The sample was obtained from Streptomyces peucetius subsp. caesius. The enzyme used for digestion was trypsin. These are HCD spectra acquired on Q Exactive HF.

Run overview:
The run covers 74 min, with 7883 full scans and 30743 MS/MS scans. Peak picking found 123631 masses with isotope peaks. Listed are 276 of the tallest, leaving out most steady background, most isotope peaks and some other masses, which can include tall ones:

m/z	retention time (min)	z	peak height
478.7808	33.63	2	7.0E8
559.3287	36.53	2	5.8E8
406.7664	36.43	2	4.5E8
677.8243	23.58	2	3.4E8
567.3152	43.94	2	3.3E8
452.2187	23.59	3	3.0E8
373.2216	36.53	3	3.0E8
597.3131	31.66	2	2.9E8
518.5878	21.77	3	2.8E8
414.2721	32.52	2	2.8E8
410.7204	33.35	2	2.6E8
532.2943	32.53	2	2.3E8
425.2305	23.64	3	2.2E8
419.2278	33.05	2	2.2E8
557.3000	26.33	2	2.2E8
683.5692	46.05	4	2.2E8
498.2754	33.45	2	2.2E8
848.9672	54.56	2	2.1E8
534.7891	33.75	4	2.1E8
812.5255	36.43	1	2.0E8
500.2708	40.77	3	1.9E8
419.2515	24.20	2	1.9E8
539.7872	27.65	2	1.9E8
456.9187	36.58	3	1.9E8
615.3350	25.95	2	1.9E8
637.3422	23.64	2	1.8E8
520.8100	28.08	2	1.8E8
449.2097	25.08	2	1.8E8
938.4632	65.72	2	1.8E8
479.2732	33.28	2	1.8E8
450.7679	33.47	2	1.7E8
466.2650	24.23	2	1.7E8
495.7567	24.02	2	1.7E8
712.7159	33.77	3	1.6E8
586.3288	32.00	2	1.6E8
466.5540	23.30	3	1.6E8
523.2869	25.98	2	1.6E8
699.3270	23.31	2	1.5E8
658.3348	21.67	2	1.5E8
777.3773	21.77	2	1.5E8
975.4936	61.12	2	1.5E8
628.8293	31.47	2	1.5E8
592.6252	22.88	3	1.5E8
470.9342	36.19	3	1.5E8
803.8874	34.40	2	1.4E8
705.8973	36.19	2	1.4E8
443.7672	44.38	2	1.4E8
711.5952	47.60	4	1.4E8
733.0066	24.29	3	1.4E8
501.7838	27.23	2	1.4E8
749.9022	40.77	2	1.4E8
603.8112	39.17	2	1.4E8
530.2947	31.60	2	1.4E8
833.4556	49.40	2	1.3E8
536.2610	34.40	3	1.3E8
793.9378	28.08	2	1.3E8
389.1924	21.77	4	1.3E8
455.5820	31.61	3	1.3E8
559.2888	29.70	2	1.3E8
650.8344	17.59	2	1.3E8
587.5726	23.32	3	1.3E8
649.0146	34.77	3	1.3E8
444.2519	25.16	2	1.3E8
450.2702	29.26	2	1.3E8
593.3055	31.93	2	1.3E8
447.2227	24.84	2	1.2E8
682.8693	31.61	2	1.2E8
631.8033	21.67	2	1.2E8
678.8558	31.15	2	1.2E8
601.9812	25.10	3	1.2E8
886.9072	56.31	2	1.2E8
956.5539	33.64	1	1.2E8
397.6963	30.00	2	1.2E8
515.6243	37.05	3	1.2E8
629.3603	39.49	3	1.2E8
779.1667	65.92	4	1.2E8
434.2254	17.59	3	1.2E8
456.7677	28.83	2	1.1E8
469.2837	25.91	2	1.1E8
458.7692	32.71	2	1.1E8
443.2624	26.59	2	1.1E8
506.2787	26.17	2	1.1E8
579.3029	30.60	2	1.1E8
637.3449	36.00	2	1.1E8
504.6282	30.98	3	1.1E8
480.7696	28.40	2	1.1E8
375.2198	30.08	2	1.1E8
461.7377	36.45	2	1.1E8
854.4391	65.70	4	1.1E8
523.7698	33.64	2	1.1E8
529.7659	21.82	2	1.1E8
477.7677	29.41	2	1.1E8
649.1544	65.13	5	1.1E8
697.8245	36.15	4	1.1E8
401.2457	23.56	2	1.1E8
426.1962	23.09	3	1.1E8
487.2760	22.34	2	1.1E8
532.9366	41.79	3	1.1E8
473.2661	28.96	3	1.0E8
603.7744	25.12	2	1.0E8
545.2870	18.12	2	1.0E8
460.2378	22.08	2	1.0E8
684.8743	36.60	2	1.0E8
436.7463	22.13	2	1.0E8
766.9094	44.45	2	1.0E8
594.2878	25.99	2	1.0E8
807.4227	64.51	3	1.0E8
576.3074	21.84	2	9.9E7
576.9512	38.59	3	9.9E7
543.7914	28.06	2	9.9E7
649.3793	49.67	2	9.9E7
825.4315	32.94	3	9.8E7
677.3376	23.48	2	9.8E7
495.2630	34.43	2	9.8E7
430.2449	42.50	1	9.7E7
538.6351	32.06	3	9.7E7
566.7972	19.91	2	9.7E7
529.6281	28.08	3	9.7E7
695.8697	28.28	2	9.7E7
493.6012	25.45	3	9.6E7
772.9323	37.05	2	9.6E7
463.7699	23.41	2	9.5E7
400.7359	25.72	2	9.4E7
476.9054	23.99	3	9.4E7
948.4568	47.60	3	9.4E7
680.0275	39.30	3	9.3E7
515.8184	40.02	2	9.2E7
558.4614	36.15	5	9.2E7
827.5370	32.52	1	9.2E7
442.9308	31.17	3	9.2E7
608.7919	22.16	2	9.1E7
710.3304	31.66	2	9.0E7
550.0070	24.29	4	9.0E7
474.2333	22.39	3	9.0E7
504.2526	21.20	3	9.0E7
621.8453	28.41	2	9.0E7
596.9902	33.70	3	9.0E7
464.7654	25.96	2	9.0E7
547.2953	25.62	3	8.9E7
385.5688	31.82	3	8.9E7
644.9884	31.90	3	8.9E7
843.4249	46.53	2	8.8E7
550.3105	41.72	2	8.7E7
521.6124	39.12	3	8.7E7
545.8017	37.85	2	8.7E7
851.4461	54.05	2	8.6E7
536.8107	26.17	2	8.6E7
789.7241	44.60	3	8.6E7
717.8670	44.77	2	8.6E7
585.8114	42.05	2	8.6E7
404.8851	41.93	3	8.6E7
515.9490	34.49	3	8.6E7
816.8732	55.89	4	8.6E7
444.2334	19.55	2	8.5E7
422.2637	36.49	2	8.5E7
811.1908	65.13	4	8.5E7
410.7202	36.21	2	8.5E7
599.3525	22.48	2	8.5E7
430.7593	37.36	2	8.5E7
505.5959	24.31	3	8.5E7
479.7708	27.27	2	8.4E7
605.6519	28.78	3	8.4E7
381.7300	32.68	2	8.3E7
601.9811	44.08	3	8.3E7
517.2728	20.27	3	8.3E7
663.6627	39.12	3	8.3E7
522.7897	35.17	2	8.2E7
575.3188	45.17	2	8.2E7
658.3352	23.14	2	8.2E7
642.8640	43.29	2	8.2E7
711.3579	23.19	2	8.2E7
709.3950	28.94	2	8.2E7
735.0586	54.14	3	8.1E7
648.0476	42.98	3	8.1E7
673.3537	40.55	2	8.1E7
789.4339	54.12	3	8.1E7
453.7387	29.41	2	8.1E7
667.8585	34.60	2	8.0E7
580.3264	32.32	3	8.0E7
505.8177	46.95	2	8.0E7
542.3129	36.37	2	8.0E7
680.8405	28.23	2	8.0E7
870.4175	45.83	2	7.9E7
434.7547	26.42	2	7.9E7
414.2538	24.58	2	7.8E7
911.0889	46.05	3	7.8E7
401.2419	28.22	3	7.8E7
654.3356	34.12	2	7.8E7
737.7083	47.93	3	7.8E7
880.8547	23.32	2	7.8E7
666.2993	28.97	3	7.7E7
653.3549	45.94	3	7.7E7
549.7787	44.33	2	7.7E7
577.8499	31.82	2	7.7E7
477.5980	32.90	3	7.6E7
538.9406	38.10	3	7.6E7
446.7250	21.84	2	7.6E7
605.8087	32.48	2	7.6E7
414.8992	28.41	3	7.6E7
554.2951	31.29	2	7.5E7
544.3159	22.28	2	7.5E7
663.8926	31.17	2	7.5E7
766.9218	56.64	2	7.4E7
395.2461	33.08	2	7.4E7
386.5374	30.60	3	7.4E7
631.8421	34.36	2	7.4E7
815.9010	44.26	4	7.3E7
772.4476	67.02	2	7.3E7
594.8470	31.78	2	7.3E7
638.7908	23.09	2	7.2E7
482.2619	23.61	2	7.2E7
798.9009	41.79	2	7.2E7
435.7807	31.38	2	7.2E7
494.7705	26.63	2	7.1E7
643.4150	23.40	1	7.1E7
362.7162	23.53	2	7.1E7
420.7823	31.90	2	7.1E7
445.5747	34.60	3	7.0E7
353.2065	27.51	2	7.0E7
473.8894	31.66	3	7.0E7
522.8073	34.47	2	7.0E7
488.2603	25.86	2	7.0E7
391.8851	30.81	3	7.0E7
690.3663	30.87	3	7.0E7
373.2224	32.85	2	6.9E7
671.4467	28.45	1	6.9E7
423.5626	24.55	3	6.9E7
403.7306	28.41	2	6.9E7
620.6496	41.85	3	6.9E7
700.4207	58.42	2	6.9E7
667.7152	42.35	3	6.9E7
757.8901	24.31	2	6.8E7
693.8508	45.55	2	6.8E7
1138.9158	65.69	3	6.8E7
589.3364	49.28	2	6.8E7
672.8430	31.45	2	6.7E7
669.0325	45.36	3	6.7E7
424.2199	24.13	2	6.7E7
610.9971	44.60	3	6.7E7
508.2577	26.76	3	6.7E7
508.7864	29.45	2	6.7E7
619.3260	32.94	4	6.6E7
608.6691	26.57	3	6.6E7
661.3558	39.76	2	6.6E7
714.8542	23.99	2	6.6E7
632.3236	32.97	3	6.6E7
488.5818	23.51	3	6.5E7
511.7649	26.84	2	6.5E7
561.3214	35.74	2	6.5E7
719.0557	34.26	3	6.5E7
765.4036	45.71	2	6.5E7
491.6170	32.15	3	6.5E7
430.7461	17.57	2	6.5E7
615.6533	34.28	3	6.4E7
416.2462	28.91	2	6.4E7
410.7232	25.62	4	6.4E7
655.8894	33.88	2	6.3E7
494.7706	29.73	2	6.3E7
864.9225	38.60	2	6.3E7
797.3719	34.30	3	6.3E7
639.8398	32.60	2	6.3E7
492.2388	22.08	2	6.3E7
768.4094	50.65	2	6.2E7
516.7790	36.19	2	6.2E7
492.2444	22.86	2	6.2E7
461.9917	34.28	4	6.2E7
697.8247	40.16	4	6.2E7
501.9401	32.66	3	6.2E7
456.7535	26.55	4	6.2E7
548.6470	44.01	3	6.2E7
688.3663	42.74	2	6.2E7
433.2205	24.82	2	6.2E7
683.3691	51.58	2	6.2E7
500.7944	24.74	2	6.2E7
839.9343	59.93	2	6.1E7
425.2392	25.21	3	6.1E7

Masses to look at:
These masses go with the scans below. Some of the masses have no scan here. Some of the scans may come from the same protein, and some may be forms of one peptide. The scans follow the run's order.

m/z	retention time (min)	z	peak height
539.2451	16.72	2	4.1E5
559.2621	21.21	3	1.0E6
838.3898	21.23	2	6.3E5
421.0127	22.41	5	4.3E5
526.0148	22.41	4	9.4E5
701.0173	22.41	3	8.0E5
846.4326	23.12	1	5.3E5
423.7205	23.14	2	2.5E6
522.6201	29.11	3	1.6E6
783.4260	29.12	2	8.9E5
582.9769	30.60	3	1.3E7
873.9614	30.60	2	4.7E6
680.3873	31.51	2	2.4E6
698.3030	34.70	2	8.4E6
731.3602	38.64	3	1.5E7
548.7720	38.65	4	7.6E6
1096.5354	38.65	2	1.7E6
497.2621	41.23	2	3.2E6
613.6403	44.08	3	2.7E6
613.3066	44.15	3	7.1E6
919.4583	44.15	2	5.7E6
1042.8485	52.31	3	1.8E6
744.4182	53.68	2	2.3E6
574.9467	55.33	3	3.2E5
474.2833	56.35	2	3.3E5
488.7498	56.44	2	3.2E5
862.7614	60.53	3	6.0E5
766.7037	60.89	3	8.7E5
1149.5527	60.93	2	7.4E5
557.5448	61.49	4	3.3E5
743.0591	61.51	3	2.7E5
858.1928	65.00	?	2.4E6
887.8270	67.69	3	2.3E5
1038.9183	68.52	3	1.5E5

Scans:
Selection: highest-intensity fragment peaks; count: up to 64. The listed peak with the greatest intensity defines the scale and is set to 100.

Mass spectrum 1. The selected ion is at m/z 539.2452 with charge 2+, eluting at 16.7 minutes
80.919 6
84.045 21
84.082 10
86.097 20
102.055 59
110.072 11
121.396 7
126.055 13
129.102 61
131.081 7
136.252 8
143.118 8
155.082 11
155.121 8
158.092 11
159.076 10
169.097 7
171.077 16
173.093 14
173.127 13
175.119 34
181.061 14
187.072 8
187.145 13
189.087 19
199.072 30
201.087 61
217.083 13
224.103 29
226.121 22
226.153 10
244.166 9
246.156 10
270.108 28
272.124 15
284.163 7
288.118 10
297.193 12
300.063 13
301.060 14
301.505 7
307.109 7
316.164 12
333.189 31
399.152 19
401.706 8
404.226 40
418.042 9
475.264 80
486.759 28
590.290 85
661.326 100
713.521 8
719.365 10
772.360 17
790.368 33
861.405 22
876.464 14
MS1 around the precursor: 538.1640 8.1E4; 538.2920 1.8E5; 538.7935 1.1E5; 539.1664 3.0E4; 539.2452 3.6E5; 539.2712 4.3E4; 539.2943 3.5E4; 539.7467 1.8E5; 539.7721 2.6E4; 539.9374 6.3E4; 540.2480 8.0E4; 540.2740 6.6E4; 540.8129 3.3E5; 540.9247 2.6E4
Top candidate: ESAEADAASAR, secure
Fragment ions: 84.045 [immonium E-H2O] | 102.055 [a_1] | 131.081 [int(SA-CO)] | 158.092 [y_1-NH3] | 159.076 [int(SA)] | 173.093 [int(AE-CO)] | 175.119 [y_1] | 187.072 [int(AD)] | 189.087 [a_2] | 199.072 [b_2-H2O] | 201.087 [int(AE)] | 217.083 [b_2] | 246.156 [y_2] | 270.108 [b_3-H2O] | 272.124 [int(AEA)] | 288.118 [b_3] | 316.164 [y_3-NH3] | 333.189 [y_3] | 399.152 [b_4-H2O] | 404.226 [y_4] | 475.264 [y_5] | 590.290 [y_6] | 661.326 [y_7] | 772.360 [y_8-H2O] | 790.368 [y_8] | 861.405 [y_9]

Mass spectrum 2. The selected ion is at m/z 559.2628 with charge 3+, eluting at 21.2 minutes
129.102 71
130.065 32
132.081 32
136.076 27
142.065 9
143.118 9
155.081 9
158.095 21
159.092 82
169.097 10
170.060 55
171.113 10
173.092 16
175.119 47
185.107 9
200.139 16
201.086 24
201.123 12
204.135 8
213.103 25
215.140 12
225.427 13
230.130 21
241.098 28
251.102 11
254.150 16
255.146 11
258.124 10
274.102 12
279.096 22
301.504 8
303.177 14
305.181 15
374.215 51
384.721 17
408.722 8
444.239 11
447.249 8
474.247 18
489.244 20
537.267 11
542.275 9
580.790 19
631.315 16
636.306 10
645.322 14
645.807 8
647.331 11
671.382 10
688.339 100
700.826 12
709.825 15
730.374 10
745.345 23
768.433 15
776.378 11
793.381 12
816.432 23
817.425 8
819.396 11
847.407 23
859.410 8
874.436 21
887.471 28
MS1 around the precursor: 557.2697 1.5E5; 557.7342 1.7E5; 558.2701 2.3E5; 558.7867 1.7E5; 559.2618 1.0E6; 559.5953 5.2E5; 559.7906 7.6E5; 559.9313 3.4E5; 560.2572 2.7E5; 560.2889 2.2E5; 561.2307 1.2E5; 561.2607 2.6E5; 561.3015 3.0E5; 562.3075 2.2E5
Top candidate: WAEESGEAKGAADQAR, secure
Fragment ions: 158.095 [y_1-NH3] | 159.092 [immonium W] | 173.092 [int(AE-CO)] | 175.119 [y_1] | 200.139 [int(AK)] | 201.086 [int(AE)] | 230.130 [a_2] | 258.124 [b_2] | 274.102 [int(ESG)] | 374.215 [y_3] | 408.722 [y_8^2] | 444.239 [y_9^2] | 489.244 [y_4] | 537.267 [y_11^2] | 542.275 [y_5-H2O] | 580.790 [y_12^2] | 631.315 [y_6] | 636.306 [y_13-H2O^2] | 688.339 [y_7] | 700.826 [y_14-H2O^2] | 709.825 [y_14^2] | 745.345 [y_15^2] | 816.432 [y_8] | 887.471 [y_9]

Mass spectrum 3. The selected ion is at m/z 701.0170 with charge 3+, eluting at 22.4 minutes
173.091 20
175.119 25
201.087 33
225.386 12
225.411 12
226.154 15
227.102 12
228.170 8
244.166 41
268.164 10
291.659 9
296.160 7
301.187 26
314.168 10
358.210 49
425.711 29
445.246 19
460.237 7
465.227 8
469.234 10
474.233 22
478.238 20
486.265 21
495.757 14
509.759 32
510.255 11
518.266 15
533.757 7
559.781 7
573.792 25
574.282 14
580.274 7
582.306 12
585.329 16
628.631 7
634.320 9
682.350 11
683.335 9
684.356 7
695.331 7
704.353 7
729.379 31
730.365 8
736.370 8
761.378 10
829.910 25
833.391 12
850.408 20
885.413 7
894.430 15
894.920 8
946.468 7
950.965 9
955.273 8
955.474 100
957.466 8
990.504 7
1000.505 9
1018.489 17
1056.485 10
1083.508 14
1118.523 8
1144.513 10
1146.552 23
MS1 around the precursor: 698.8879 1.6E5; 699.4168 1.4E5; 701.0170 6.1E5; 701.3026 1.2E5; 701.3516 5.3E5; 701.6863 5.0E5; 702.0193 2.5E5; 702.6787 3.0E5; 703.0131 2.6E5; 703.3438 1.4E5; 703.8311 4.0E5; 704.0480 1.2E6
Top candidate: AELEHRNPAQPEFHQAAR, secure
Protein: Glutamate dehydrogenase (gdhA, A0ABY6IDF0)
Fragment ions: 173.091 [a_2] | 175.119 [y_1] | 201.087 [b_2] | 227.102 [int(PE)] | 291.659 [y_5^2] | 296.160 [b_3-H2O] | 314.168 [b_3] | 425.711 [b_7^2] | 445.246 [y_4] | 465.227 [b_8-H2O^2] | 469.234 [y_8-H2O^2] | 474.233 [b_8^2] | 478.238 [y_8^2] | 509.759 [b_9^2] | 533.757 [y_9-NH3^2] | 573.792 [b_10^2] | 580.274 [b_5] | 582.306 [y_5] | 634.320 [y_16^3] | 683.335 [y_12^2] | 695.331 [precursor-NH3^3] | 729.379 [y_6] | 736.370 [b_6] | 761.378 [y_13^2] | 829.910 [y_14^2] | 833.391 [b_7-NH3] | 850.408 [b_7] | 885.413 [y_15-H2O^2] | 894.430 [y_15^2] | 950.965 [y_16^2] | 955.474 [y_8] | 990.504 [a_9] | 1000.505 [b_9-H2O] | 1018.489 [b_9] | 1083.508 [y_9] | 1146.552 [b_10]

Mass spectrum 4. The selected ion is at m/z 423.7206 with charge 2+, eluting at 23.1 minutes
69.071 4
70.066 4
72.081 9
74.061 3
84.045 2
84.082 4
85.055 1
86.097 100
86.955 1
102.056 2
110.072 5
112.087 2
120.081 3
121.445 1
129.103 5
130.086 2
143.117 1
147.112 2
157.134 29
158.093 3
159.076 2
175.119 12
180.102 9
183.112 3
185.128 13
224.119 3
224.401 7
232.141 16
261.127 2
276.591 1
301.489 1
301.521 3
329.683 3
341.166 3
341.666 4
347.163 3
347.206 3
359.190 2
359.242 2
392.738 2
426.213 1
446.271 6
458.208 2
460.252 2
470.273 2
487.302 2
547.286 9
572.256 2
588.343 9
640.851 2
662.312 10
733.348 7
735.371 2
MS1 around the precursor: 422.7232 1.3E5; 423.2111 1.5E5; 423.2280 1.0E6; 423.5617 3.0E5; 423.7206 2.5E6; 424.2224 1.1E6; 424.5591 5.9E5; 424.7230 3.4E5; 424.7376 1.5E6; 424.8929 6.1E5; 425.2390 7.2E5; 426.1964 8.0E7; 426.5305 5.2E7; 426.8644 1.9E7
Top candidate: IADSLDGR, secure
Protein: SPOR domain-containing protein (OGH68_23805, A0ABY6IB07)
Fragment ions: 86.097 [immonium L/I] | 112.087 [immonium R-NH3] | 157.134 [a_2] | 158.093 [y_1-NH3] | 175.119 [y_1] | 185.128 [b_2] | 232.141 [y_2] | 460.252 [y_4] | 547.286 [y_5] | 662.312 [y_6] | 733.348 [y_7]

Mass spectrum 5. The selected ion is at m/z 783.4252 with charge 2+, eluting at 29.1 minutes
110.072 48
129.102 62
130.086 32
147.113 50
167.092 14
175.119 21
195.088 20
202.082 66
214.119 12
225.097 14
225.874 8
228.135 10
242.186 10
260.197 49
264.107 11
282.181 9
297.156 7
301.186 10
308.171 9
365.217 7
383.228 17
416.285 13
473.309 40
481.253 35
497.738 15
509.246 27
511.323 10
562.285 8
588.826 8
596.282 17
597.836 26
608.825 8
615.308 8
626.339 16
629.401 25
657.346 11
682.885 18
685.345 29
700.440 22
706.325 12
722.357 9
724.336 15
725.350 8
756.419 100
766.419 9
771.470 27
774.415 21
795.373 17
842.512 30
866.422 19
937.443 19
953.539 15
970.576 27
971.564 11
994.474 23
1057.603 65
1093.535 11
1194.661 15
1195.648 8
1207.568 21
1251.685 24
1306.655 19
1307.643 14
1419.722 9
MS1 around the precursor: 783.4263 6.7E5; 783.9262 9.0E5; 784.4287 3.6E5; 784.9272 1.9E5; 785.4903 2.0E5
Top candidate: SNIGHSQAAAGVGGVIK, probable / SNLGHSQAAAGVGGVIK, outside chance
The I/L forms fit the peaks equally well.
Fragment ions, assuming the first: 110.072 [immonium H] | 129.102 [y_1-H2O] | 130.086 [y_1-NH3] | 147.113 [y_1] | 167.092 [int(GH-CO)] | 195.088 [int(GH)] | 202.082 [b_2] | 214.119 [int(AAA)] | 225.097 [int(HS)] | 228.135 [int(NI)] | 242.186 [y_2-H2O] | 260.197 [y_2] | 297.156 [b_3-H2O] | 308.171 [int(IGH)] | 416.285 [y_4] | 473.309 [y_5] | 481.253 [a_5] | 497.738 [b_11^2] | 509.246 [b_5] | 588.826 [y_13-H2O^2] | 596.282 [b_6] | 597.836 [y_13^2] | 626.339 [y_14^2] | 629.401 [y_7] | 682.885 [y_15^2] | 700.440 [y_8] | 706.325 [b_7-H2O] | 724.336 [b_7] | 771.470 [y_9] | 774.415 [precursor-H2O^2] | 795.373 [b_8] | 842.512 [y_10] | 866.422 [b_9] | 937.443 [b_10] | 953.539 [y_11-NH3] | 970.576 [y_11] | 994.474 [b_11] | 1057.603 [y_12] | 1093.535 [b_12] | 1194.661 [y_13] | 1207.568 [b_14] | 1251.685 [y_14] | 1306.655 [b_15] | 1419.722 [b_16]

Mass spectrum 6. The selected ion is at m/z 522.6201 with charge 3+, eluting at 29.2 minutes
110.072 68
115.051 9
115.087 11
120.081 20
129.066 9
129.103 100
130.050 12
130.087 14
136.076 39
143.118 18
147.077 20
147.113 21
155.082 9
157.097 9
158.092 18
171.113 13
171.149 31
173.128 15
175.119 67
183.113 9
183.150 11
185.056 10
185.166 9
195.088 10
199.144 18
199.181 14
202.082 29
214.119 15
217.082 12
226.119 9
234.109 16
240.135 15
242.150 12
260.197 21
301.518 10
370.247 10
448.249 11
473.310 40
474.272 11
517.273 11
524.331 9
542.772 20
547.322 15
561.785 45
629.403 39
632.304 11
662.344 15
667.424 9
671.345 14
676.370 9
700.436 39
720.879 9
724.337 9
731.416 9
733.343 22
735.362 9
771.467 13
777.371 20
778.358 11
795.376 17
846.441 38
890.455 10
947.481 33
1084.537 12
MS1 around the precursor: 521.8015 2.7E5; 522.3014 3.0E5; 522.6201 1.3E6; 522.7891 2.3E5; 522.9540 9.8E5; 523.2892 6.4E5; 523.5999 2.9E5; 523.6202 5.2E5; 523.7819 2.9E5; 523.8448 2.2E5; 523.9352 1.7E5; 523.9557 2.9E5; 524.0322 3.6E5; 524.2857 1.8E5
Same neutral mass as scan 5, in a different charge state and at about the same time. Shared peaks include that scan's b_7, b_8, y_1, y_2, y_5, y_7, y_8 and y_9.
Top candidate: SNIGHSQAAAGVGGVIK, probable / SNLGHSQAAAGVGGVIK, outside chance
The I/L forms fit the peaks equally well.
Fragment ions, assuming the first: 110.072 [immonium H] | 129.103 [y_1-H2O] | 130.087 [y_1-NH3] | 147.113 [y_1] | 185.056 [b_2-NH3] | 202.082 [b_2] | 214.119 [int(AAA)] | 260.197 [y_2] | 473.310 [y_5] | 629.403 [y_7] | 700.436 [y_8] | 724.337 [b_7] | 771.467 [y_9] | 777.371 [b_8-H2O] | 795.376 [b_8]

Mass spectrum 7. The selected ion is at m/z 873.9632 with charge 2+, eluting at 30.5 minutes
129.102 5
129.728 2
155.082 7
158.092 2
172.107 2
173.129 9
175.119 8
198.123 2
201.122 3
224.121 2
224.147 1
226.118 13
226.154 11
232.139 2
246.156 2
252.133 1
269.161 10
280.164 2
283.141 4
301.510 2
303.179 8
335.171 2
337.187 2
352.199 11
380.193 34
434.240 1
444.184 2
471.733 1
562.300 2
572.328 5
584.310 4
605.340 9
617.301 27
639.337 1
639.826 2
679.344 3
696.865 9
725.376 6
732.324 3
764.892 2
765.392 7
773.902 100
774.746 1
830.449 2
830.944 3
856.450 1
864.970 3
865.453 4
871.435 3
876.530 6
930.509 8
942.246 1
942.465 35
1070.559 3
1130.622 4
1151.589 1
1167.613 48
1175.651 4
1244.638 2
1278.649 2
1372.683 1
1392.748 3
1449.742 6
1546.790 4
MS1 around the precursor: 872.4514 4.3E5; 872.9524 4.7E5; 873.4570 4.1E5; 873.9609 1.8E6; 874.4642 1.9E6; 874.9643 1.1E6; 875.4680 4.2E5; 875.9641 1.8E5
Top candidate: SLPGPQPKPLDANEAGR, secure
Fragment ions: 155.082 [int(PG)] | 158.092 [y_1-NH3] | 173.129 [a_2] | 175.119 [y_1] | 198.123 [int(PQ-CO)] | 201.122 [b_2] | 226.118 [int(PQ)] | 226.154 [int(PK)] | 232.139 [y_2] | 252.133 [int(PGP)] | 280.164 [b_3-H2O] | 283.141 [int(GPQ)] | 303.179 [y_3] | 337.187 [b_4-H2O] | 380.193 [int(PGPQ)] | 434.240 [b_5-H2O] | 471.733 [y_9^2] | 562.300 [b_6-H2O] | 584.310 [y_11^2] | 605.340 [int(PGPQPK)] | 617.301 [y_6] | 639.337 [y_12-H2O^2] | 639.826 [y_12-NH3^2] | 696.865 [y_13^2] | 725.376 [y_14^2] | 732.324 [y_7] | 764.892 [y_15-H2O^2] | 765.392 [y_15-NH3^2] | 773.902 [y_15^2] | 830.449 [y_16^2] | 830.944 [y_16^2 isotope] | 865.453 [precursor-NH3^2] | 942.465 [y_9] | 1070.559 [y_10] | 1130.622 [b_11] | 1167.613 [y_11] | 1278.649 [y_12-NH3] | 1449.742 [y_14] | 1546.790 [y_15]

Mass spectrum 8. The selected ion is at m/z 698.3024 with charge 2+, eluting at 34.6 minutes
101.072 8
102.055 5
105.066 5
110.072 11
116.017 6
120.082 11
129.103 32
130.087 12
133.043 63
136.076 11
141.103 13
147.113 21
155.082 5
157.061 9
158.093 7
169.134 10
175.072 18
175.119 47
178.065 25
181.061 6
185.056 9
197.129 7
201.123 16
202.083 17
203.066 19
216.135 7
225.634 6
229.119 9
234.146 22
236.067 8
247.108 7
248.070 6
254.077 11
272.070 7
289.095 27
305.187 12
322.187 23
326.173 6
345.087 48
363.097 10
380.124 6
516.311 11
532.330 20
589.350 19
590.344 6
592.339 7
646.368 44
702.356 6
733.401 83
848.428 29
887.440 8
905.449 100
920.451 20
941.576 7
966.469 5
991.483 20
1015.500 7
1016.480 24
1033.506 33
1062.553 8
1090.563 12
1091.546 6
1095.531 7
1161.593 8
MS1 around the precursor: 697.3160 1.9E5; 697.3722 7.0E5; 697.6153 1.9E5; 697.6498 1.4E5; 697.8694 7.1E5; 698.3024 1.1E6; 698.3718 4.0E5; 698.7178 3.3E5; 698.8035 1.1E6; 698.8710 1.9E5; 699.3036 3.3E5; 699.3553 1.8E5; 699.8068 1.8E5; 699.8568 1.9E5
Top candidate: DSC[Carbamidomethyl]QGDSGGPLFR, secure
Fragment ions: 101.072 [immonium Q] | 120.082 [immonium F] | 133.043 [immonium C(cam)] | 155.082 [int(GP)] | 158.093 [y_1-NH3] | 175.072 [a_2] | 175.119 [y_1] | 185.056 [b_2-H2O] | 202.083 [int(SGG)] | 203.066 [b_2] | 248.070 [int(SC[Carbamidomethyl])] | 289.095 [int(C[Carbamidomethyl]Q)] | 322.187 [y_2] | 345.087 [b_3-H2O] | 363.097 [b_3] | 532.330 [y_4] | 589.350 [y_5] | 646.368 [y_6] | 733.401 [y_7] | 848.428 [y_8] | 887.440 [y_9-H2O] | 905.449 [y_9] | 1015.500 [y_10-H2O] | 1016.480 [y_10-NH3] | 1033.506 [y_10]

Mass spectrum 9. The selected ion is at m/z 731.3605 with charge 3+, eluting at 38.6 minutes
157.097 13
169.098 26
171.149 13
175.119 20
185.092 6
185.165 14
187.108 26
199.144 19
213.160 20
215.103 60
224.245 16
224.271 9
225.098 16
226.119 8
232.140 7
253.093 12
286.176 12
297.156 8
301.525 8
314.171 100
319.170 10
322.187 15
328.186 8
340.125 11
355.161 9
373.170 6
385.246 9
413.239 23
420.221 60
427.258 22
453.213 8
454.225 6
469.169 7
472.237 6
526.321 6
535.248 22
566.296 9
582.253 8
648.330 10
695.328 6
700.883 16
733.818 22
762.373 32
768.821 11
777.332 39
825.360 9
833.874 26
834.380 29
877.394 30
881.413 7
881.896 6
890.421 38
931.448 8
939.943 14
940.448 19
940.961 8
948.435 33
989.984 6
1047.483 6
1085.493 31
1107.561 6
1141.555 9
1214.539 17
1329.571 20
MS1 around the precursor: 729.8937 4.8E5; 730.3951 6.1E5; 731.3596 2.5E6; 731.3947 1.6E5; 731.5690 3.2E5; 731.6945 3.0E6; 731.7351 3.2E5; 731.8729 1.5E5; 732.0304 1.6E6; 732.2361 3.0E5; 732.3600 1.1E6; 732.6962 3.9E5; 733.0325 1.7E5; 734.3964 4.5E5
Top candidate: VDVVLLSHDEHADNLDTSGR, secure
Fragment ions: 171.149 [int(VV-CO)] | 175.119 [y_1] | 185.165 [int(VL-CO)] | 187.108 [a_2] | 199.144 [int(VV)] | 213.160 [int(VL)] | 215.103 [b_2] | 225.098 [int(SH)] | 232.140 [y_2] | 253.093 [int(HD)] | 286.176 [a_3] | 314.171 [b_3] | 319.170 [y_3] | 340.125 [int(SHD)] | 373.170 [y_7-NH3^2] | 385.246 [a_4] | 413.239 [b_4] | 420.221 [y_4] | 427.258 [int(DVVL)] | 469.169 [int(SHDE)] | 526.321 [b_5] | 535.248 [y_5] | 648.330 [y_6] | 733.818 [y_13^2] | 762.373 [y_7] | 768.821 [y_14-NH3^2] | 777.332 [y_14^2] | 825.360 [y_15-NH3^2] | 833.874 [y_15^2] | 834.380 [y_15^2 isotope] | 877.394 [y_8] | 881.413 [y_16-H2O^2] | 881.896 [y_16-NH3^2] | 890.421 [y_16^2] | 931.448 [y_17-NH3^2] | 939.943 [y_17^2] | 940.448 [y_17^2 isotope] | 948.435 [y_9] | 1085.493 [y_10] | 1107.561 [b_10] | 1214.539 [y_11] | 1329.571 [y_12]

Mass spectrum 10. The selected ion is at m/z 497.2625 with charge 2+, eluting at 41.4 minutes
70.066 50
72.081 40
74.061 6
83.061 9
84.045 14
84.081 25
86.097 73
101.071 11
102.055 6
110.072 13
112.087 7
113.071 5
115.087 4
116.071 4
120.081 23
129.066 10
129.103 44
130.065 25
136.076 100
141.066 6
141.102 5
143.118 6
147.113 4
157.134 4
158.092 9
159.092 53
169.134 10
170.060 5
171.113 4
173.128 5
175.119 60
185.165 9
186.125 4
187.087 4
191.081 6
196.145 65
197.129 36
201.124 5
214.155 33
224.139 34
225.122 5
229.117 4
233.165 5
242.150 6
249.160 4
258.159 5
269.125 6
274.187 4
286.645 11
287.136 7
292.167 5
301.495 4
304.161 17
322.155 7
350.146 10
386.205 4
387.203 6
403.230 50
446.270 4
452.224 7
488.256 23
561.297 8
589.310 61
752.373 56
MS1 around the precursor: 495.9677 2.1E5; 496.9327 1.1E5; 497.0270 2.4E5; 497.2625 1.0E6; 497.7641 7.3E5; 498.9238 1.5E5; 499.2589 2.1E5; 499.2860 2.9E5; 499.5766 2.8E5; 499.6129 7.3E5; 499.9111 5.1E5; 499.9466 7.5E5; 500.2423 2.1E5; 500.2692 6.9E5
Top candidate: QLYWVER, secure
Protein: SPOR domain-containing protein (OGH68_23805, A0ABY6IB07)
Fragment ions: 72.081 [immonium V] | 84.045 [immonium E-H2O] | 86.097 [immonium L/I] | 101.071 [a_1] | 102.055 [immonium E] | 112.087 [immonium R-NH3] | 136.076 [immonium Y] | 158.092 [y_1-NH3] | 159.092 [immonium W] | 175.119 [y_1] | 201.124 [int(VE-CO)] | 214.155 [a_2] | 224.139 [b_2-H2O] | 225.122 [b_2-NH3] | 229.117 [int(VE)] | 242.150 [b_2] | 286.645 [y_4-NH3^2] | 287.136 [y_2-NH3] | 304.161 [y_2] | 386.205 [y_3-NH3] | 387.203 [b_3-H2O] | 403.230 [y_3] | 488.256 [precursor-H2O^2] | 589.310 [y_4] | 752.373 [y_5]

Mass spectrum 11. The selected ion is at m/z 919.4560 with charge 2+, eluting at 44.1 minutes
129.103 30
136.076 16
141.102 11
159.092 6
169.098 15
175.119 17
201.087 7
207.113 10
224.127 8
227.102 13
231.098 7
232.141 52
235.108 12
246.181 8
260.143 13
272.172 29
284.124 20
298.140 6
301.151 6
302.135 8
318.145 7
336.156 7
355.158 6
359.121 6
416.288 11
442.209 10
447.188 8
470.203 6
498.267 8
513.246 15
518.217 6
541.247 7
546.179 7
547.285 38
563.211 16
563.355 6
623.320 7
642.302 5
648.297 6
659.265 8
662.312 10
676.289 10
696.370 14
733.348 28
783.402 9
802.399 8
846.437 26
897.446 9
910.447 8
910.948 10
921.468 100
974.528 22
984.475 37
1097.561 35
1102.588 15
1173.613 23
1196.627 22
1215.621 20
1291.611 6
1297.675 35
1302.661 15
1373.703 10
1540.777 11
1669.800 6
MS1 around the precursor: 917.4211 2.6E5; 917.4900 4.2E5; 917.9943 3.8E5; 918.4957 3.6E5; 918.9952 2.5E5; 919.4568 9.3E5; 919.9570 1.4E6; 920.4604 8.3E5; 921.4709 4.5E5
Against scan 4, this peptide measures about 991.47 Da heavier. Recurring here: scan 4's y_1, y_2, y_5, y_6 and y_7.
Top candidate: YATEAEAQKIADSLDGR, secure
Protein: SPOR domain-containing protein (OGH68_23805, A0ABY6IB07)
Fragment ions: 136.076 [immonium Y] | 175.119 [y_1] | 207.113 [a_2] | 232.141 [y_2] | 235.108 [b_2] | 284.124 [int(ATE-H2O)] | 302.135 [int(ATE)] | 318.145 [b_3-H2O] | 336.156 [b_3] | 447.188 [b_4-H2O] | 547.285 [y_5] | 662.312 [y_6] | 733.348 [y_7] | 802.399 [y_15^2] | 846.437 [y_8] | 910.447 [precursor-H2O^2] | 910.948 [precursor-NH3^2] | 974.528 [y_9] | 1102.588 [y_10] | 1173.613 [y_11] | 1291.611 [b_12] | 1302.661 [y_12] | 1373.703 [y_13]

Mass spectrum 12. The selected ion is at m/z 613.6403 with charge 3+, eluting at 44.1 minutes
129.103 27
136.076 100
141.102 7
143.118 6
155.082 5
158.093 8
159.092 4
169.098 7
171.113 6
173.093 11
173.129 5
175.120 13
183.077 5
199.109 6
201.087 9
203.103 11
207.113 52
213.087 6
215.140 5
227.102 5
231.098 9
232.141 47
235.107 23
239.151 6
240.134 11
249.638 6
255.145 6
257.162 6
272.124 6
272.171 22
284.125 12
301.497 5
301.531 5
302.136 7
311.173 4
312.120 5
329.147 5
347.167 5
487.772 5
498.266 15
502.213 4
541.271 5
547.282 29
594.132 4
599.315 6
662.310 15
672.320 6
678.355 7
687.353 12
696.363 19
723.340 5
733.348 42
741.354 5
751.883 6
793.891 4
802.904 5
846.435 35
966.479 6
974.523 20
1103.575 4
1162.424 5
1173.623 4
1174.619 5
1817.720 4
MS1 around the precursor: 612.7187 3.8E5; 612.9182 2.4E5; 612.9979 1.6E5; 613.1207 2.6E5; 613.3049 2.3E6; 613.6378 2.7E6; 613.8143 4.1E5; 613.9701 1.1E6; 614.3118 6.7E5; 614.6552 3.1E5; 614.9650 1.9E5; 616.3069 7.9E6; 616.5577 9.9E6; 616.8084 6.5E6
Top candidate: YATEAEAQKIADSLDGR via the M+1 peak, secure
Protein: SPOR domain-containing protein (OGH68_23805, A0ABY6IB07)
Fragment ions: 136.076 [immonium Y] | 155.082 [int(AT-H2O)] | 158.093 [y_1-NH3] | 173.093 [int(AT)] | 175.120 [y_1] | 183.077 [int(EA-H2O)] | 201.087 [int(EA)] | 203.103 [int(TE-CO)] | 207.113 [a_2] | 213.087 [int(TE-H2O)] | 231.098 [int(TE)] | 232.141 [y_2] | 235.107 [b_2] | 257.162 [int(QK)] | 272.124 [int(AEA)] | 284.125 [int(ATE-H2O)] | 302.136 [int(ATE)] | 329.147 [int(EAQ)] | 347.167 [y_3] | 487.772 [y_9^2] | 547.282 [y_5] | 662.310 [y_6] | 678.355 [y_13-H2O^2] | 687.353 [y_13^2] | 733.348 [y_7] | 751.883 [y_14^2] | 793.891 [y_15-NH3^2] | 846.435 [y_8] | 974.523 [y_9] | 1173.623 [y_11] | 1174.619 [y_11 isotope]

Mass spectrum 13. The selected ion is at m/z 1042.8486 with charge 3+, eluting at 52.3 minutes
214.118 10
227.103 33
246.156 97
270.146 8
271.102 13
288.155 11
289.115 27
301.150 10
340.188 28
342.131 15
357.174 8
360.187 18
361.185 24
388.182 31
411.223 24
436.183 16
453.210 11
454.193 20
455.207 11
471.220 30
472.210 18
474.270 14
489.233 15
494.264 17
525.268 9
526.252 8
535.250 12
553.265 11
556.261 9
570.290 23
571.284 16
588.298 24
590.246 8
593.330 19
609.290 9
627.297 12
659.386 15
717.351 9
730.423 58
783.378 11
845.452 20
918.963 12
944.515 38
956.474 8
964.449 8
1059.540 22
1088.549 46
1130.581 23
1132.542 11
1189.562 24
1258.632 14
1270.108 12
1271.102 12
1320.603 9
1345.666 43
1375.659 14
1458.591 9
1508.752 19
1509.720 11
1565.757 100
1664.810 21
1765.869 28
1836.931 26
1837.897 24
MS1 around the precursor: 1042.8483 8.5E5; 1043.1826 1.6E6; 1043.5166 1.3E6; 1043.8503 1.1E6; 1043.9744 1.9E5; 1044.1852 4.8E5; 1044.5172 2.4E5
Top candidate: TVSSNVFTDPEIATVGYSQADVDAGKIDAR, secure
Fragment ions: 214.118 [int(NV)] | 227.103 [int(PE)] | 246.156 [y_2] | 270.146 [b_3-H2O] | 271.102 [int(SSN-H2O)] | 288.155 [b_3] | 289.115 [int(SSN)] | 301.150 [int(SNV)] | 340.188 [int(PEI)] | 342.131 [int(DPE)] | 357.174 [b_4-H2O] | 361.185 [y_3] | 388.182 [int(VSSN)] | 411.223 [int(PEIA)] | 436.183 [int(GYSQ)] | 471.220 [b_5-H2O] | 472.210 [b_5-NH3] | 474.270 [y_4] | 489.233 [b_5] | 570.290 [b_6-H2O] | 588.298 [b_6] | 659.386 [y_6] | 717.351 [b_7-H2O] | 730.423 [y_7] | 783.378 [y_15^2] | 845.452 [y_8] | 918.963 [y_18^2] | 944.515 [y_9] | 1059.540 [y_10] | 1088.549 [y_21^2] | 1130.581 [y_11] | 1258.632 [y_12] | 1270.108 [y_24^2] | 1345.666 [y_13] | 1508.752 [y_14] | 1565.757 [y_15] | 1664.810 [y_16] | 1765.869 [y_17] | 1836.931 [y_18]

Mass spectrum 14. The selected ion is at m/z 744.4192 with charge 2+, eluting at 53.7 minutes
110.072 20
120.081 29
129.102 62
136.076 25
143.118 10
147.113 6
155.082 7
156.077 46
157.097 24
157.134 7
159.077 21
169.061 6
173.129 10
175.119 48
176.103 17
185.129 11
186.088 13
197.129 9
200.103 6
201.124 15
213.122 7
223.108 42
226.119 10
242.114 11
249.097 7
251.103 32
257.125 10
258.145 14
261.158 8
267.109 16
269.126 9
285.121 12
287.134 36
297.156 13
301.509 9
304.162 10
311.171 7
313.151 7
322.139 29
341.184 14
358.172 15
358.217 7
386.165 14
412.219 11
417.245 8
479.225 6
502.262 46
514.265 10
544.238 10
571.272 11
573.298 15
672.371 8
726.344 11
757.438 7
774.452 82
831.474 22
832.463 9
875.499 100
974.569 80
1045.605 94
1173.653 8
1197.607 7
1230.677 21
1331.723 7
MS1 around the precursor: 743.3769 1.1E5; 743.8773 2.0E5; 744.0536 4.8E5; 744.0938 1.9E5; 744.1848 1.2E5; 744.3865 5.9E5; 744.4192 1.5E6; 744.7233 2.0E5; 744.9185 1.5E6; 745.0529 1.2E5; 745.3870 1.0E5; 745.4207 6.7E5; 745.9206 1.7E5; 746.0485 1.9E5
Top candidate: GVTGQAVTPFLLER, secure
Protein: Pseudouridine-5'-phosphate glycosidase (psuG, A0ABY6I6C5)
Fragment ions: 120.081 [immonium F] | 129.102 [a_2] | 157.097 [b_2] | 159.077 [int(TG)] | 173.129 [int(VT-CO)] | 175.119 [y_1] | 186.088 [int(GQ)] | 200.103 [int(QA)] | 201.124 [int(VT)] | 257.125 [int(GQA)] | 258.145 [b_3] | 287.134 [y_2-NH3] | 297.156 [b_4-H2O] | 304.162 [y_2] | 358.172 [int(TGQA)] | 417.245 [y_3] | 514.265 [b_6] | 774.452 [y_6] | 875.499 [y_7] | 974.569 [y_8] | 1045.605 [y_9] | 1230.677 [y_11] | 1331.723 [y_12]
Further peaks fit a co-eluting peptide: SYALLDENKYTFIVAPGSNK/3 at m/z 744.05, with 147.113 [y_1] | 251.103 [b_2] | 261.158 [y_2] | 322.139 [b_3] | 502.262 [y_5] | 573.298 [y_6] | 672.371 [y_7]

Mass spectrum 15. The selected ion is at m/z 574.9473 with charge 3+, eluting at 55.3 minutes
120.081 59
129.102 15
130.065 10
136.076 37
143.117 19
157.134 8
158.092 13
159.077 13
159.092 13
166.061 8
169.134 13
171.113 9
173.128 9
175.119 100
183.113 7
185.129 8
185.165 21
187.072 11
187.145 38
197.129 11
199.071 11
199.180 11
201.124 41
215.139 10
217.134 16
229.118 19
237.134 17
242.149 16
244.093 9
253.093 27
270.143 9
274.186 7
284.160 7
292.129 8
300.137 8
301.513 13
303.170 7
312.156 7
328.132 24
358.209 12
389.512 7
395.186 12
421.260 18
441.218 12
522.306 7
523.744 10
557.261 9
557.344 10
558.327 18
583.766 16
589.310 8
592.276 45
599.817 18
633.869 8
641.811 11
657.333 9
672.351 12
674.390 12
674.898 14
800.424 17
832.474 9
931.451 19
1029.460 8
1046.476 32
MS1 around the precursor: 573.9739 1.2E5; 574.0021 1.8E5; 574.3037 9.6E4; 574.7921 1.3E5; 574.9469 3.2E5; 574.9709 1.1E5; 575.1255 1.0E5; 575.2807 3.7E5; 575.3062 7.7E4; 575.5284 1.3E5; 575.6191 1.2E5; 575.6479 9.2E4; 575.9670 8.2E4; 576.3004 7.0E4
Top candidate: C[Pyro-carbamidomethyl]ALLVHDMQNHFVR, favoured
Fragment ions: 120.081 [immonium F] | 158.092 [y_1-NH3] | 175.119 [y_1] | 274.186 [y_2] | 300.137 [a_3] | 328.132 [b_3] | 421.260 [y_3] | 441.218 [b_4] | 523.744 [y_8^2] | 583.766 [y_9-NH3^2] | 592.276 [y_9^2] | 641.811 [y_10^2] | 672.351 [y_5] | 800.424 [y_6] | 931.451 [y_7] | 1029.460 [y_8-NH3] | 1046.476 [y_8]

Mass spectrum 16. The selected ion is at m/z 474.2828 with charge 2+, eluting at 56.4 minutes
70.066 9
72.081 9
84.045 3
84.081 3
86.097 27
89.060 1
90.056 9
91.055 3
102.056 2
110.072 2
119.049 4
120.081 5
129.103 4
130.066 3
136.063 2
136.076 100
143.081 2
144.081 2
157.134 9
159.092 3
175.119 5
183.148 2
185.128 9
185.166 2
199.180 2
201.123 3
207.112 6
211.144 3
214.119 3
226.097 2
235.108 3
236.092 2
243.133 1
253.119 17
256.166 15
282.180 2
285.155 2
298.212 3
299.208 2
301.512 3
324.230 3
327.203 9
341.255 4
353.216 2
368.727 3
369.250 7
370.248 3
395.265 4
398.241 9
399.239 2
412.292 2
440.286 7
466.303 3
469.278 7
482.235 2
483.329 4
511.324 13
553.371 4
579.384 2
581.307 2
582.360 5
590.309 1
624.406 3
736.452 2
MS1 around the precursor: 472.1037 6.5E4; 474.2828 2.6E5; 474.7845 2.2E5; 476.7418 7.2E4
Top candidate: LAALIAAAYA, secure
Protein: Pseudouridine-5'-phosphate glycosidase (psuG, A0ABY6I6C5)
Fragment ions: 86.097 [immonium L/I] | 90.056 [y_1] | 136.076 [immonium Y] | 143.081 [int(AA)] | 157.134 [a_2] | 185.128 [b_2] | 214.119 [int(AAA)] | 235.108 [y_2-H2O] | 253.119 [y_2] | 256.166 [b_3] | 298.212 [int(ALI)] | 327.203 [int(IAAA)] | 341.255 [a_4] | 369.250 [b_4] | 553.371 [b_6] | 624.406 [b_7]

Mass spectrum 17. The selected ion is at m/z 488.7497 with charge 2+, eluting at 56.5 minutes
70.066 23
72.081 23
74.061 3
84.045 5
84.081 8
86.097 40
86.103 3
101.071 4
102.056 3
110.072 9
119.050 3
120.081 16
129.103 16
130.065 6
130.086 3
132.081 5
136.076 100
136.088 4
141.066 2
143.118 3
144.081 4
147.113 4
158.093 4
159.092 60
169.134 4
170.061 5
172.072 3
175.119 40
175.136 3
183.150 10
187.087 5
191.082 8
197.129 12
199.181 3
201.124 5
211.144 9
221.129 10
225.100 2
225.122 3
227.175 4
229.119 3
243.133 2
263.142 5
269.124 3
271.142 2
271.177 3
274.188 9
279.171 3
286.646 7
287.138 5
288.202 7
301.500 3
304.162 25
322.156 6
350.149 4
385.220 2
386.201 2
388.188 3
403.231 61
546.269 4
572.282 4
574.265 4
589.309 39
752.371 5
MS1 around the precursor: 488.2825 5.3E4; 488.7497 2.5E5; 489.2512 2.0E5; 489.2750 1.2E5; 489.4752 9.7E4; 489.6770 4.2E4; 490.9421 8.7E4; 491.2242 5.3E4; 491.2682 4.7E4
Relative to scan 10, the neutral mass is about 17.03 Da lighter. Shared peaks include scan 10's y_1, y_2, y_3, y_4 and y_5. Moved by the same mass: scan 10's b_2 to 225.122.
Top candidate: [Gln->pyro-Glu]-QLYWVER, secure
Protein: SPOR domain-containing protein (OGH68_23805, A0ABY6IB07)
Fragment ions: 72.081 [immonium V] | 84.045 [a_1] | 86.097 [immonium L/I] | 101.071 [immonium Q] | 102.056 [immonium E] | 136.076 [immonium Y] | 158.093 [y_1-NH3] | 159.092 [immonium W] | 175.119 [y_1] | 197.129 [a_2] | 201.124 [int(VE-CO)] | 225.122 [b_2] | 229.119 [int(VE)] | 286.646 [y_4-NH3^2] | 287.138 [y_2-NH3] | 304.162 [y_2] | 322.156 [int(YW-CO)] | 350.149 [int(YW)] | 385.220 [y_3-H2O] | 386.201 [y_3-NH3] | 388.188 [b_3] | 403.231 [y_3] | 546.269 [a_4] | 572.282 [y_4-NH3] | 574.265 [b_4] | 589.309 [y_4] | 752.371 [y_5]

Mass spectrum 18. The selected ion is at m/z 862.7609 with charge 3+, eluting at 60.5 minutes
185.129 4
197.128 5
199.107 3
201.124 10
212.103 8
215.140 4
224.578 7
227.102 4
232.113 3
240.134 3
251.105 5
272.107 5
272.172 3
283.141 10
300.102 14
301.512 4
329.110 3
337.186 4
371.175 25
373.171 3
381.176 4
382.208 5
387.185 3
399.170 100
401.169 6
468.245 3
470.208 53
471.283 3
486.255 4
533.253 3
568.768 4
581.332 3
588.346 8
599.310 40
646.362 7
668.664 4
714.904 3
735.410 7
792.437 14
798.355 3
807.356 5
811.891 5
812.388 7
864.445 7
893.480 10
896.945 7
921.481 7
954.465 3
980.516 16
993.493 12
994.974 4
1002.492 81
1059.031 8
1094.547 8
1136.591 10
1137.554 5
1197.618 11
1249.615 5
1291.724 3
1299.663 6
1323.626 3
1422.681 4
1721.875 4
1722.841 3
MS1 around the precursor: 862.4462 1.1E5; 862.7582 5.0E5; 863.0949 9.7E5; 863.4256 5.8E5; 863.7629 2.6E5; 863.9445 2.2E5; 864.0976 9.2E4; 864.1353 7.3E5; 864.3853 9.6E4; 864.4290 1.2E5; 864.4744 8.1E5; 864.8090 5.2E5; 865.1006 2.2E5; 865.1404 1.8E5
Top candidate: C[Pyro-carbamidomethyl]GVVAIPNAVFYDHREEGAPFVR, uncertain
Fragment ions: 185.129 [int(AI)] | 212.103 [int(PN)] | 272.107 [a_3] | 283.141 [int(PNA)] | 300.102 [b_3] | 371.175 [a_4] | 382.208 [int(PNAV)] | 399.170 [b_4] | 470.208 [b_5] | 599.310 [y_10^2] | 646.362 [y_6] | 811.891 [y_13^2] | 812.388 [y_13^2 isotope] | 896.945 [y_15^2] | 993.493 [y_17-H2O^2] | 1002.492 [y_17^2] | 1059.031 [y_18^2] | 1094.547 [y_19^2] | 1197.618 [y_10]

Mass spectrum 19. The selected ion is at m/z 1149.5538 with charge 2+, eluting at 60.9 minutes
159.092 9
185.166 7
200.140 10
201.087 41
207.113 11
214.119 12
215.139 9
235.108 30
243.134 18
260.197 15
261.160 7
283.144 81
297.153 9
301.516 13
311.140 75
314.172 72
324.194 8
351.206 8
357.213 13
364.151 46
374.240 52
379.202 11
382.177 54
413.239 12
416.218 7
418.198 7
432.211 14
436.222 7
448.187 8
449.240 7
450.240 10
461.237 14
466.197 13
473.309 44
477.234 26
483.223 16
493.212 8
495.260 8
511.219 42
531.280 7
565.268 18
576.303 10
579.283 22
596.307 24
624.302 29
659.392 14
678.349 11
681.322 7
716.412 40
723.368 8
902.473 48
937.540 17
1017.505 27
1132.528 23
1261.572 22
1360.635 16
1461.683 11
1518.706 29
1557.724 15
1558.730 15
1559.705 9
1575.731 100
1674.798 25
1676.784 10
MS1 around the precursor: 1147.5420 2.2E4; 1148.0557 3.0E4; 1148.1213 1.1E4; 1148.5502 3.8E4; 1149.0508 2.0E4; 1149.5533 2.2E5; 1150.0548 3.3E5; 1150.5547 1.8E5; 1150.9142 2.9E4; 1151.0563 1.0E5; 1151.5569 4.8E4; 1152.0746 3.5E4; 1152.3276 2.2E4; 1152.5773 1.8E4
Top candidate: FYAELVGGTVEDDGEGWVNLK, secure
Fragment ions: 159.092 [immonium W] | 201.087 [int(AE)] | 207.113 [int(YA-CO)] | 214.119 [int(VN)] | 215.139 [int(EL-CO)] | 235.108 [int(YA)] | 243.134 [int(EL)] | 260.197 [y_2] | 283.144 [a_2] | 311.140 [b_2] | 314.172 [int(AEL)] | 357.213 [y_3-NH3] | 364.151 [int(YAE)] | 374.240 [y_3] | 382.177 [b_3] | 413.239 [int(AELV)] | 473.309 [y_4] | 477.234 [int(YAEL)] | 483.223 [a_4] | 493.212 [b_4-H2O] | 511.219 [b_4] | 596.307 [a_5] | 624.302 [b_5] | 659.392 [y_5] | 716.412 [y_6] | 723.368 [b_6] | 902.473 [y_8] | 1017.505 [y_9] | 1132.528 [y_10] | 1261.572 [y_11] | 1360.635 [y_12] | 1461.683 [y_13] | 1518.706 [y_14] | 1557.724 [y_15-H2O] | 1558.730 [y_15-H2O isotope] | 1575.731 [y_15] | 1674.798 [y_16]

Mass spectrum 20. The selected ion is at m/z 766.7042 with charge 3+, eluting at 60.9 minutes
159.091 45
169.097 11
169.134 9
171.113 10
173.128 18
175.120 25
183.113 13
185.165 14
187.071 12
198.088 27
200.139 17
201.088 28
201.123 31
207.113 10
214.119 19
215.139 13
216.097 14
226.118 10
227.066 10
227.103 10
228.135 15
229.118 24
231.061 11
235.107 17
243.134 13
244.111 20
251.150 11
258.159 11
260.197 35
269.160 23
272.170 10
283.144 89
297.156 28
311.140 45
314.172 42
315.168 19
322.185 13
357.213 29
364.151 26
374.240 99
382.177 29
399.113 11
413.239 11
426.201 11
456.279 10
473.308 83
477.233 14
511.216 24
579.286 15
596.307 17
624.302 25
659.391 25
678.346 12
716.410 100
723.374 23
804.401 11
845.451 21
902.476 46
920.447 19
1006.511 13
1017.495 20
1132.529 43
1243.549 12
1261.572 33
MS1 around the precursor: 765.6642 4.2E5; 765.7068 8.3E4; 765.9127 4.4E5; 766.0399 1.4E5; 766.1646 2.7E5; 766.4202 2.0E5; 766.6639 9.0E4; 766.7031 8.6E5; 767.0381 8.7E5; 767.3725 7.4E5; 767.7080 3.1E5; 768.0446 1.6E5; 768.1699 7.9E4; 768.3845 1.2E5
The same neutral mass as scan 19, at another charge and at about the same time. Shared peaks include that scan's y_3, y_4, y_5, y_6, y_8, y_9, y_10 and y_11.
Top candidate: FYAELVGGTVEDDGEGWVNLK, secure
Fragment ions: 159.091 [immonium W] | 173.128 [int(TV-CO)] | 183.113 [int(TV-H2O)] | 187.071 [int(GE)] | 198.088 [int(GGT-H2O)] | 200.139 [int(NL-CO)] | 201.088 [int(AE)] | 201.123 [int(TV)] | 207.113 [int(YA-CO)] | 214.119 [int(VN)] | 215.139 [int(EL-CO)] | 216.097 [int(GGT)] | 228.135 [int(NL)] | 229.118 [int(VE)] | 231.061 [int(DD)] | 235.107 [int(YA)] | 243.134 [int(EL)] | 260.197 [y_2] | 283.144 [a_2] | 311.140 [b_2] | 314.172 [int(AEL)] | 315.168 [int(VGGT)] | 357.213 [y_3-NH3] | 364.151 [int(YAE)] | 374.240 [y_3] | 382.177 [b_3] | 413.239 [int(AELV)] | 456.279 [y_4-NH3] | 473.308 [y_4] | 477.233 [int(YAEL)] | 511.216 [b_4] | 596.307 [a_5] | 624.302 [b_5] | 659.391 [y_5] | 716.410 [y_6] | 723.374 [b_6] | 845.451 [y_7] | 902.476 [y_8] | 920.447 [b_9-H2O] | 1017.495 [y_9] | 1132.529 [y_10] | 1243.549 [y_11-H2O] | 1261.572 [y_11]

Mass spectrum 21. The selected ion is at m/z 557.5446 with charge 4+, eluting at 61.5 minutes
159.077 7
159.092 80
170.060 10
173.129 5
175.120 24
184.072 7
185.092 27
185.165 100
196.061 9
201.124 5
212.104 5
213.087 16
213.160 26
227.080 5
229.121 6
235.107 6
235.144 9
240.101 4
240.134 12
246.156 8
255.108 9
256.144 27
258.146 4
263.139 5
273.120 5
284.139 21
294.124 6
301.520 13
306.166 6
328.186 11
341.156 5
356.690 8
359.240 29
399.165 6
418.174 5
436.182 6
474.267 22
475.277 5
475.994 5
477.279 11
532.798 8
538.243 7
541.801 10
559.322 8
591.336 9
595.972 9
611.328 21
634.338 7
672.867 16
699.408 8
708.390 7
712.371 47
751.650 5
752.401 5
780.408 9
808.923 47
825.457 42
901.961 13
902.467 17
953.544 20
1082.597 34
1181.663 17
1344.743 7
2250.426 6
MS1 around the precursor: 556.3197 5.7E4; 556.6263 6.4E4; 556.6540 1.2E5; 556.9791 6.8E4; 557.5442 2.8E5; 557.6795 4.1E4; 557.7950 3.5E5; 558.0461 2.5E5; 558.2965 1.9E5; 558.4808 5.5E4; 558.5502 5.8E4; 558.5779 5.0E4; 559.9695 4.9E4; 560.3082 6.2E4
Top candidate: VIDPWGGSAYVEKLTHDLAR, secure
Fragment ions: 159.077 [int(SA)] | 159.092 [immonium W] | 175.120 [y_1] | 185.092 [int(DP-CO)] | 185.165 [a_2] | 213.087 [int(DP)] | 213.160 [b_2] | 229.121 [y_4-NH3^2] | 235.107 [int(AY)] | 235.144 [int(YV-CO)] | 240.134 [int(EK-H2O)] | 246.156 [y_2] | 256.144 [int(PW-CO)] | 258.146 [int(EK)] | 263.139 [int(YV)] | 273.120 [int(GGSA)] | 284.139 [int(PW)] | 306.166 [y_5^2] | 328.186 [b_3] | 356.690 [y_6^2] | 359.240 [y_3] | 399.165 [int(DPW)] | 474.267 [y_4] | 477.279 [y_8^2] | 532.798 [y_9-H2O^2] | 541.801 [y_9^2] | 591.336 [y_10^2] | 672.867 [y_11^2] | 708.390 [y_12^2] | 712.371 [y_6] | 780.408 [y_14^2] | 808.923 [b_15^2] | 825.457 [y_7] | 901.961 [y_16^2] | 902.467 [y_16^2 isotope] | 953.544 [y_8] | 1082.597 [y_9] | 1181.663 [y_10] | 1344.743 [y_11]

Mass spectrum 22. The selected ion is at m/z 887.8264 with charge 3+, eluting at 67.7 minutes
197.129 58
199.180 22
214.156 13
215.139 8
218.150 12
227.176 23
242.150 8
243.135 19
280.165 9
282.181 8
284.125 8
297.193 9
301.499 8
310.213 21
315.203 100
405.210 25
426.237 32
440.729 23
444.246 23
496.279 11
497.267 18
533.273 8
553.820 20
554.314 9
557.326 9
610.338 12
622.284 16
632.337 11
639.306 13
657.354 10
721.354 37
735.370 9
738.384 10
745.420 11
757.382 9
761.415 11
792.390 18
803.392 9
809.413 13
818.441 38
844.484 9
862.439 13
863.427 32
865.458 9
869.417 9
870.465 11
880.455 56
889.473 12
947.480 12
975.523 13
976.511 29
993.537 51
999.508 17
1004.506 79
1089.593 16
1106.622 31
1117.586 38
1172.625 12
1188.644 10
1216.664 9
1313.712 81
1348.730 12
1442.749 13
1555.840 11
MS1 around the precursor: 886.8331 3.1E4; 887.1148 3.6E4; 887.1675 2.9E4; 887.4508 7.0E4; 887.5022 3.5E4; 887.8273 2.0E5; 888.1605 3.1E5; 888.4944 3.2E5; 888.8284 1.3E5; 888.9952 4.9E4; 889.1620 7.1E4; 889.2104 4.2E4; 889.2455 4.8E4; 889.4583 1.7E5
Top candidate: QIGPENVAAIIIEPVLGEGGFIEPAK, secure
Fragment ions: 197.129 [int(PV)] | 199.180 [int(II-CO)] | 214.156 [a_2] | 215.139 [int(IE-CO)] | 218.150 [y_2] | 227.176 [int(II)] | 242.150 [b_2] | 243.135 [int(IE)] | 284.125 [int(GPE)] | 297.193 [y_3-H2O] | 310.213 [int(PVL)] | 315.203 [y_3] | 426.237 [y_4-H2O] | 444.246 [y_4] | 496.279 [int(PVLGE)] | 557.326 [y_5] | 622.284 [b_6-NH3] | 639.306 [b_6] | 657.354 [y_13^2] | 721.354 [b_7-NH3] | 738.384 [b_7] | 761.415 [y_7] | 792.390 [b_8-NH3] | 809.413 [b_8] | 818.441 [y_8] | 862.439 [b_9-H2O] | 863.427 [b_9-NH3] | 880.455 [b_9] | 947.480 [y_9] | 975.523 [b_10-H2O] | 976.511 [b_10-NH3] | 993.537 [b_10] | 1004.506 [y_10] | 1089.593 [b_11-NH3] | 1106.622 [b_11] | 1117.586 [y_11] | 1216.664 [y_12] | 1313.712 [y_13] | 1348.730 [b_13] | 1442.749 [y_14] | 1555.840 [y_15]

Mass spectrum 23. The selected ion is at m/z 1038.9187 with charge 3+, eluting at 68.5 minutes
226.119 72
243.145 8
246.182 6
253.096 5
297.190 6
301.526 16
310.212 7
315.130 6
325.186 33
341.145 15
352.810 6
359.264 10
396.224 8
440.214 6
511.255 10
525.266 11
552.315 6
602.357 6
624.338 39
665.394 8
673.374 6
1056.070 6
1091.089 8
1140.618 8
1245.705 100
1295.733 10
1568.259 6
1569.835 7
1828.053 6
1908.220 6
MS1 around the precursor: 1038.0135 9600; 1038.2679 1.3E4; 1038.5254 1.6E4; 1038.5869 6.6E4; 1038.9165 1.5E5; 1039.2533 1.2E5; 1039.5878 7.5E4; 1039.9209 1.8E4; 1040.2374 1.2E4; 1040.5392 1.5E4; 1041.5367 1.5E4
Top candidate: ALDPQVPIVAGNIVAAEGVRDLIEAGADIVK via the M+1 peak, uncertain
Fragment ions: 226.119 [int(PQ)] | 246.182 [y_2] | 310.212 [int(VPI)] | 315.130 [int(AGAD)] | 325.186 [int(PQV)] | 341.145 [int(DPQ)] | 359.264 [y_3] | 440.214 [int(DPQV)] | 525.266 [b_5] | 552.315 [int(PIVAGN)] | 602.357 [y_6] | 624.338 [b_6] | 1091.089 [y_22^2] | 1140.618 [y_23^2] | 1245.705 [y_25^2]

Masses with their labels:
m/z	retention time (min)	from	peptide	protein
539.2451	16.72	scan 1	ESAEADAASAR	-
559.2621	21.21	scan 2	WAEESGEAKGAADQAR	-
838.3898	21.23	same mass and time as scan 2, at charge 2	WAEESGEAKGAADQAR	-
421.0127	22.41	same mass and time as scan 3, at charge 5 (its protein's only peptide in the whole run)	AELEHRNPAQPEFHQAAR	gdhA (rests on one peptide)
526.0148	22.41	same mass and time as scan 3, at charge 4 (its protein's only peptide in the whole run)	AELEHRNPAQPEFHQAAR	gdhA (rests on one peptide)
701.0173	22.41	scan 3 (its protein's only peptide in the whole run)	AELEHRNPAQPEFHQAAR	gdhA (rests on one peptide)
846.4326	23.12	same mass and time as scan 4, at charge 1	IADSLDGR	SPOR domain-containing protein (A0ABY6IB07)
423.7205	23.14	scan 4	IADSLDGR	SPOR domain-containing protein (A0ABY6IB07)
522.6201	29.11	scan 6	SNIGHSQAAAGVGGVIK	-
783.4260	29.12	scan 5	SNIGHSQAAAGVGGVIK	-
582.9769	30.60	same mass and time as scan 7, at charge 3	SLPGPQPKPLDANEAGR	-
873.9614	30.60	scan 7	SLPGPQPKPLDANEAGR	-
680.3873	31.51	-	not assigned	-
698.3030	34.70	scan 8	DSC[Carbamidomethyl]QGDSGGPLFR	-
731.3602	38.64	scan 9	VDVVLLSHDEHADNLDTSGR	-
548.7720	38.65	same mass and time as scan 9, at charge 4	VDVVLLSHDEHADNLDTSGR	-
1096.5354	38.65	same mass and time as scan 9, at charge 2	VDVVLLSHDEHADNLDTSGR	-
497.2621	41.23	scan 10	QLYWVER	SPOR domain-containing protein (A0ABY6IB07)
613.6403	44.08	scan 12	YATEAEAQKIADSLDGR via the M+1 peak	SPOR domain-containing protein (A0ABY6IB07)
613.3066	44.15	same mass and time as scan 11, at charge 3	YATEAEAQKIADSLDGR	SPOR domain-containing protein (A0ABY6IB07)
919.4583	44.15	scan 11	YATEAEAQKIADSLDGR	SPOR domain-containing protein (A0ABY6IB07)
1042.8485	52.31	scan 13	TVSSNVFTDPEIATVGYSQADVDAGKIDAR	-
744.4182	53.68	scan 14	GVTGQAVTPFLLER	psuG
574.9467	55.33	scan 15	C[Pyro-carbamidomethyl]ALLVHDMQNHFVR (uncertain)	-
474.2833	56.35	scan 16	LAALIAAAYA	psuG
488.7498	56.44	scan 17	[Gln->pyro-Glu]-QLYWVER	SPOR domain-containing protein (A0ABY6IB07)
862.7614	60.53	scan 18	C[Pyro-carbamidomethyl]GVVAIPNAVFYDHREEGAPFVR (only a guess)	-
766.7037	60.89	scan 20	FYAELVGGTVEDDGEGWVNLK	-
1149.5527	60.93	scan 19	FYAELVGGTVEDDGEGWVNLK	-
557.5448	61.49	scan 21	VIDPWGGSAYVEKLTHDLAR	-
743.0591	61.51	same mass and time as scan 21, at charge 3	VIDPWGGSAYVEKLTHDLAR	-
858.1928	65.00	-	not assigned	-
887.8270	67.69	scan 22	QIGPENVAAIIIEPVLGEGGFIEPAK	-
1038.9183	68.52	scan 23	ALDPQVPIVAGNIVAAEGVRDLIEAGADIVK via the M+1 peak (uncertain)	-

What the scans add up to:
- Scans 4, 10, 11, 12 and 17: 3 peptides of SPOR domain-containing protein (OGH68_23805, A0ABY6IB07). These scans cover residues 27-43 and 47-53 of its 59 residues.
- Scans 14 and 16: 2 peptides of Pseudouridine-5'-phosphate glycosidase (psuG, A0ABY6I6C5). These scans cover residues 258-271 and 294-303 of its 303 residues.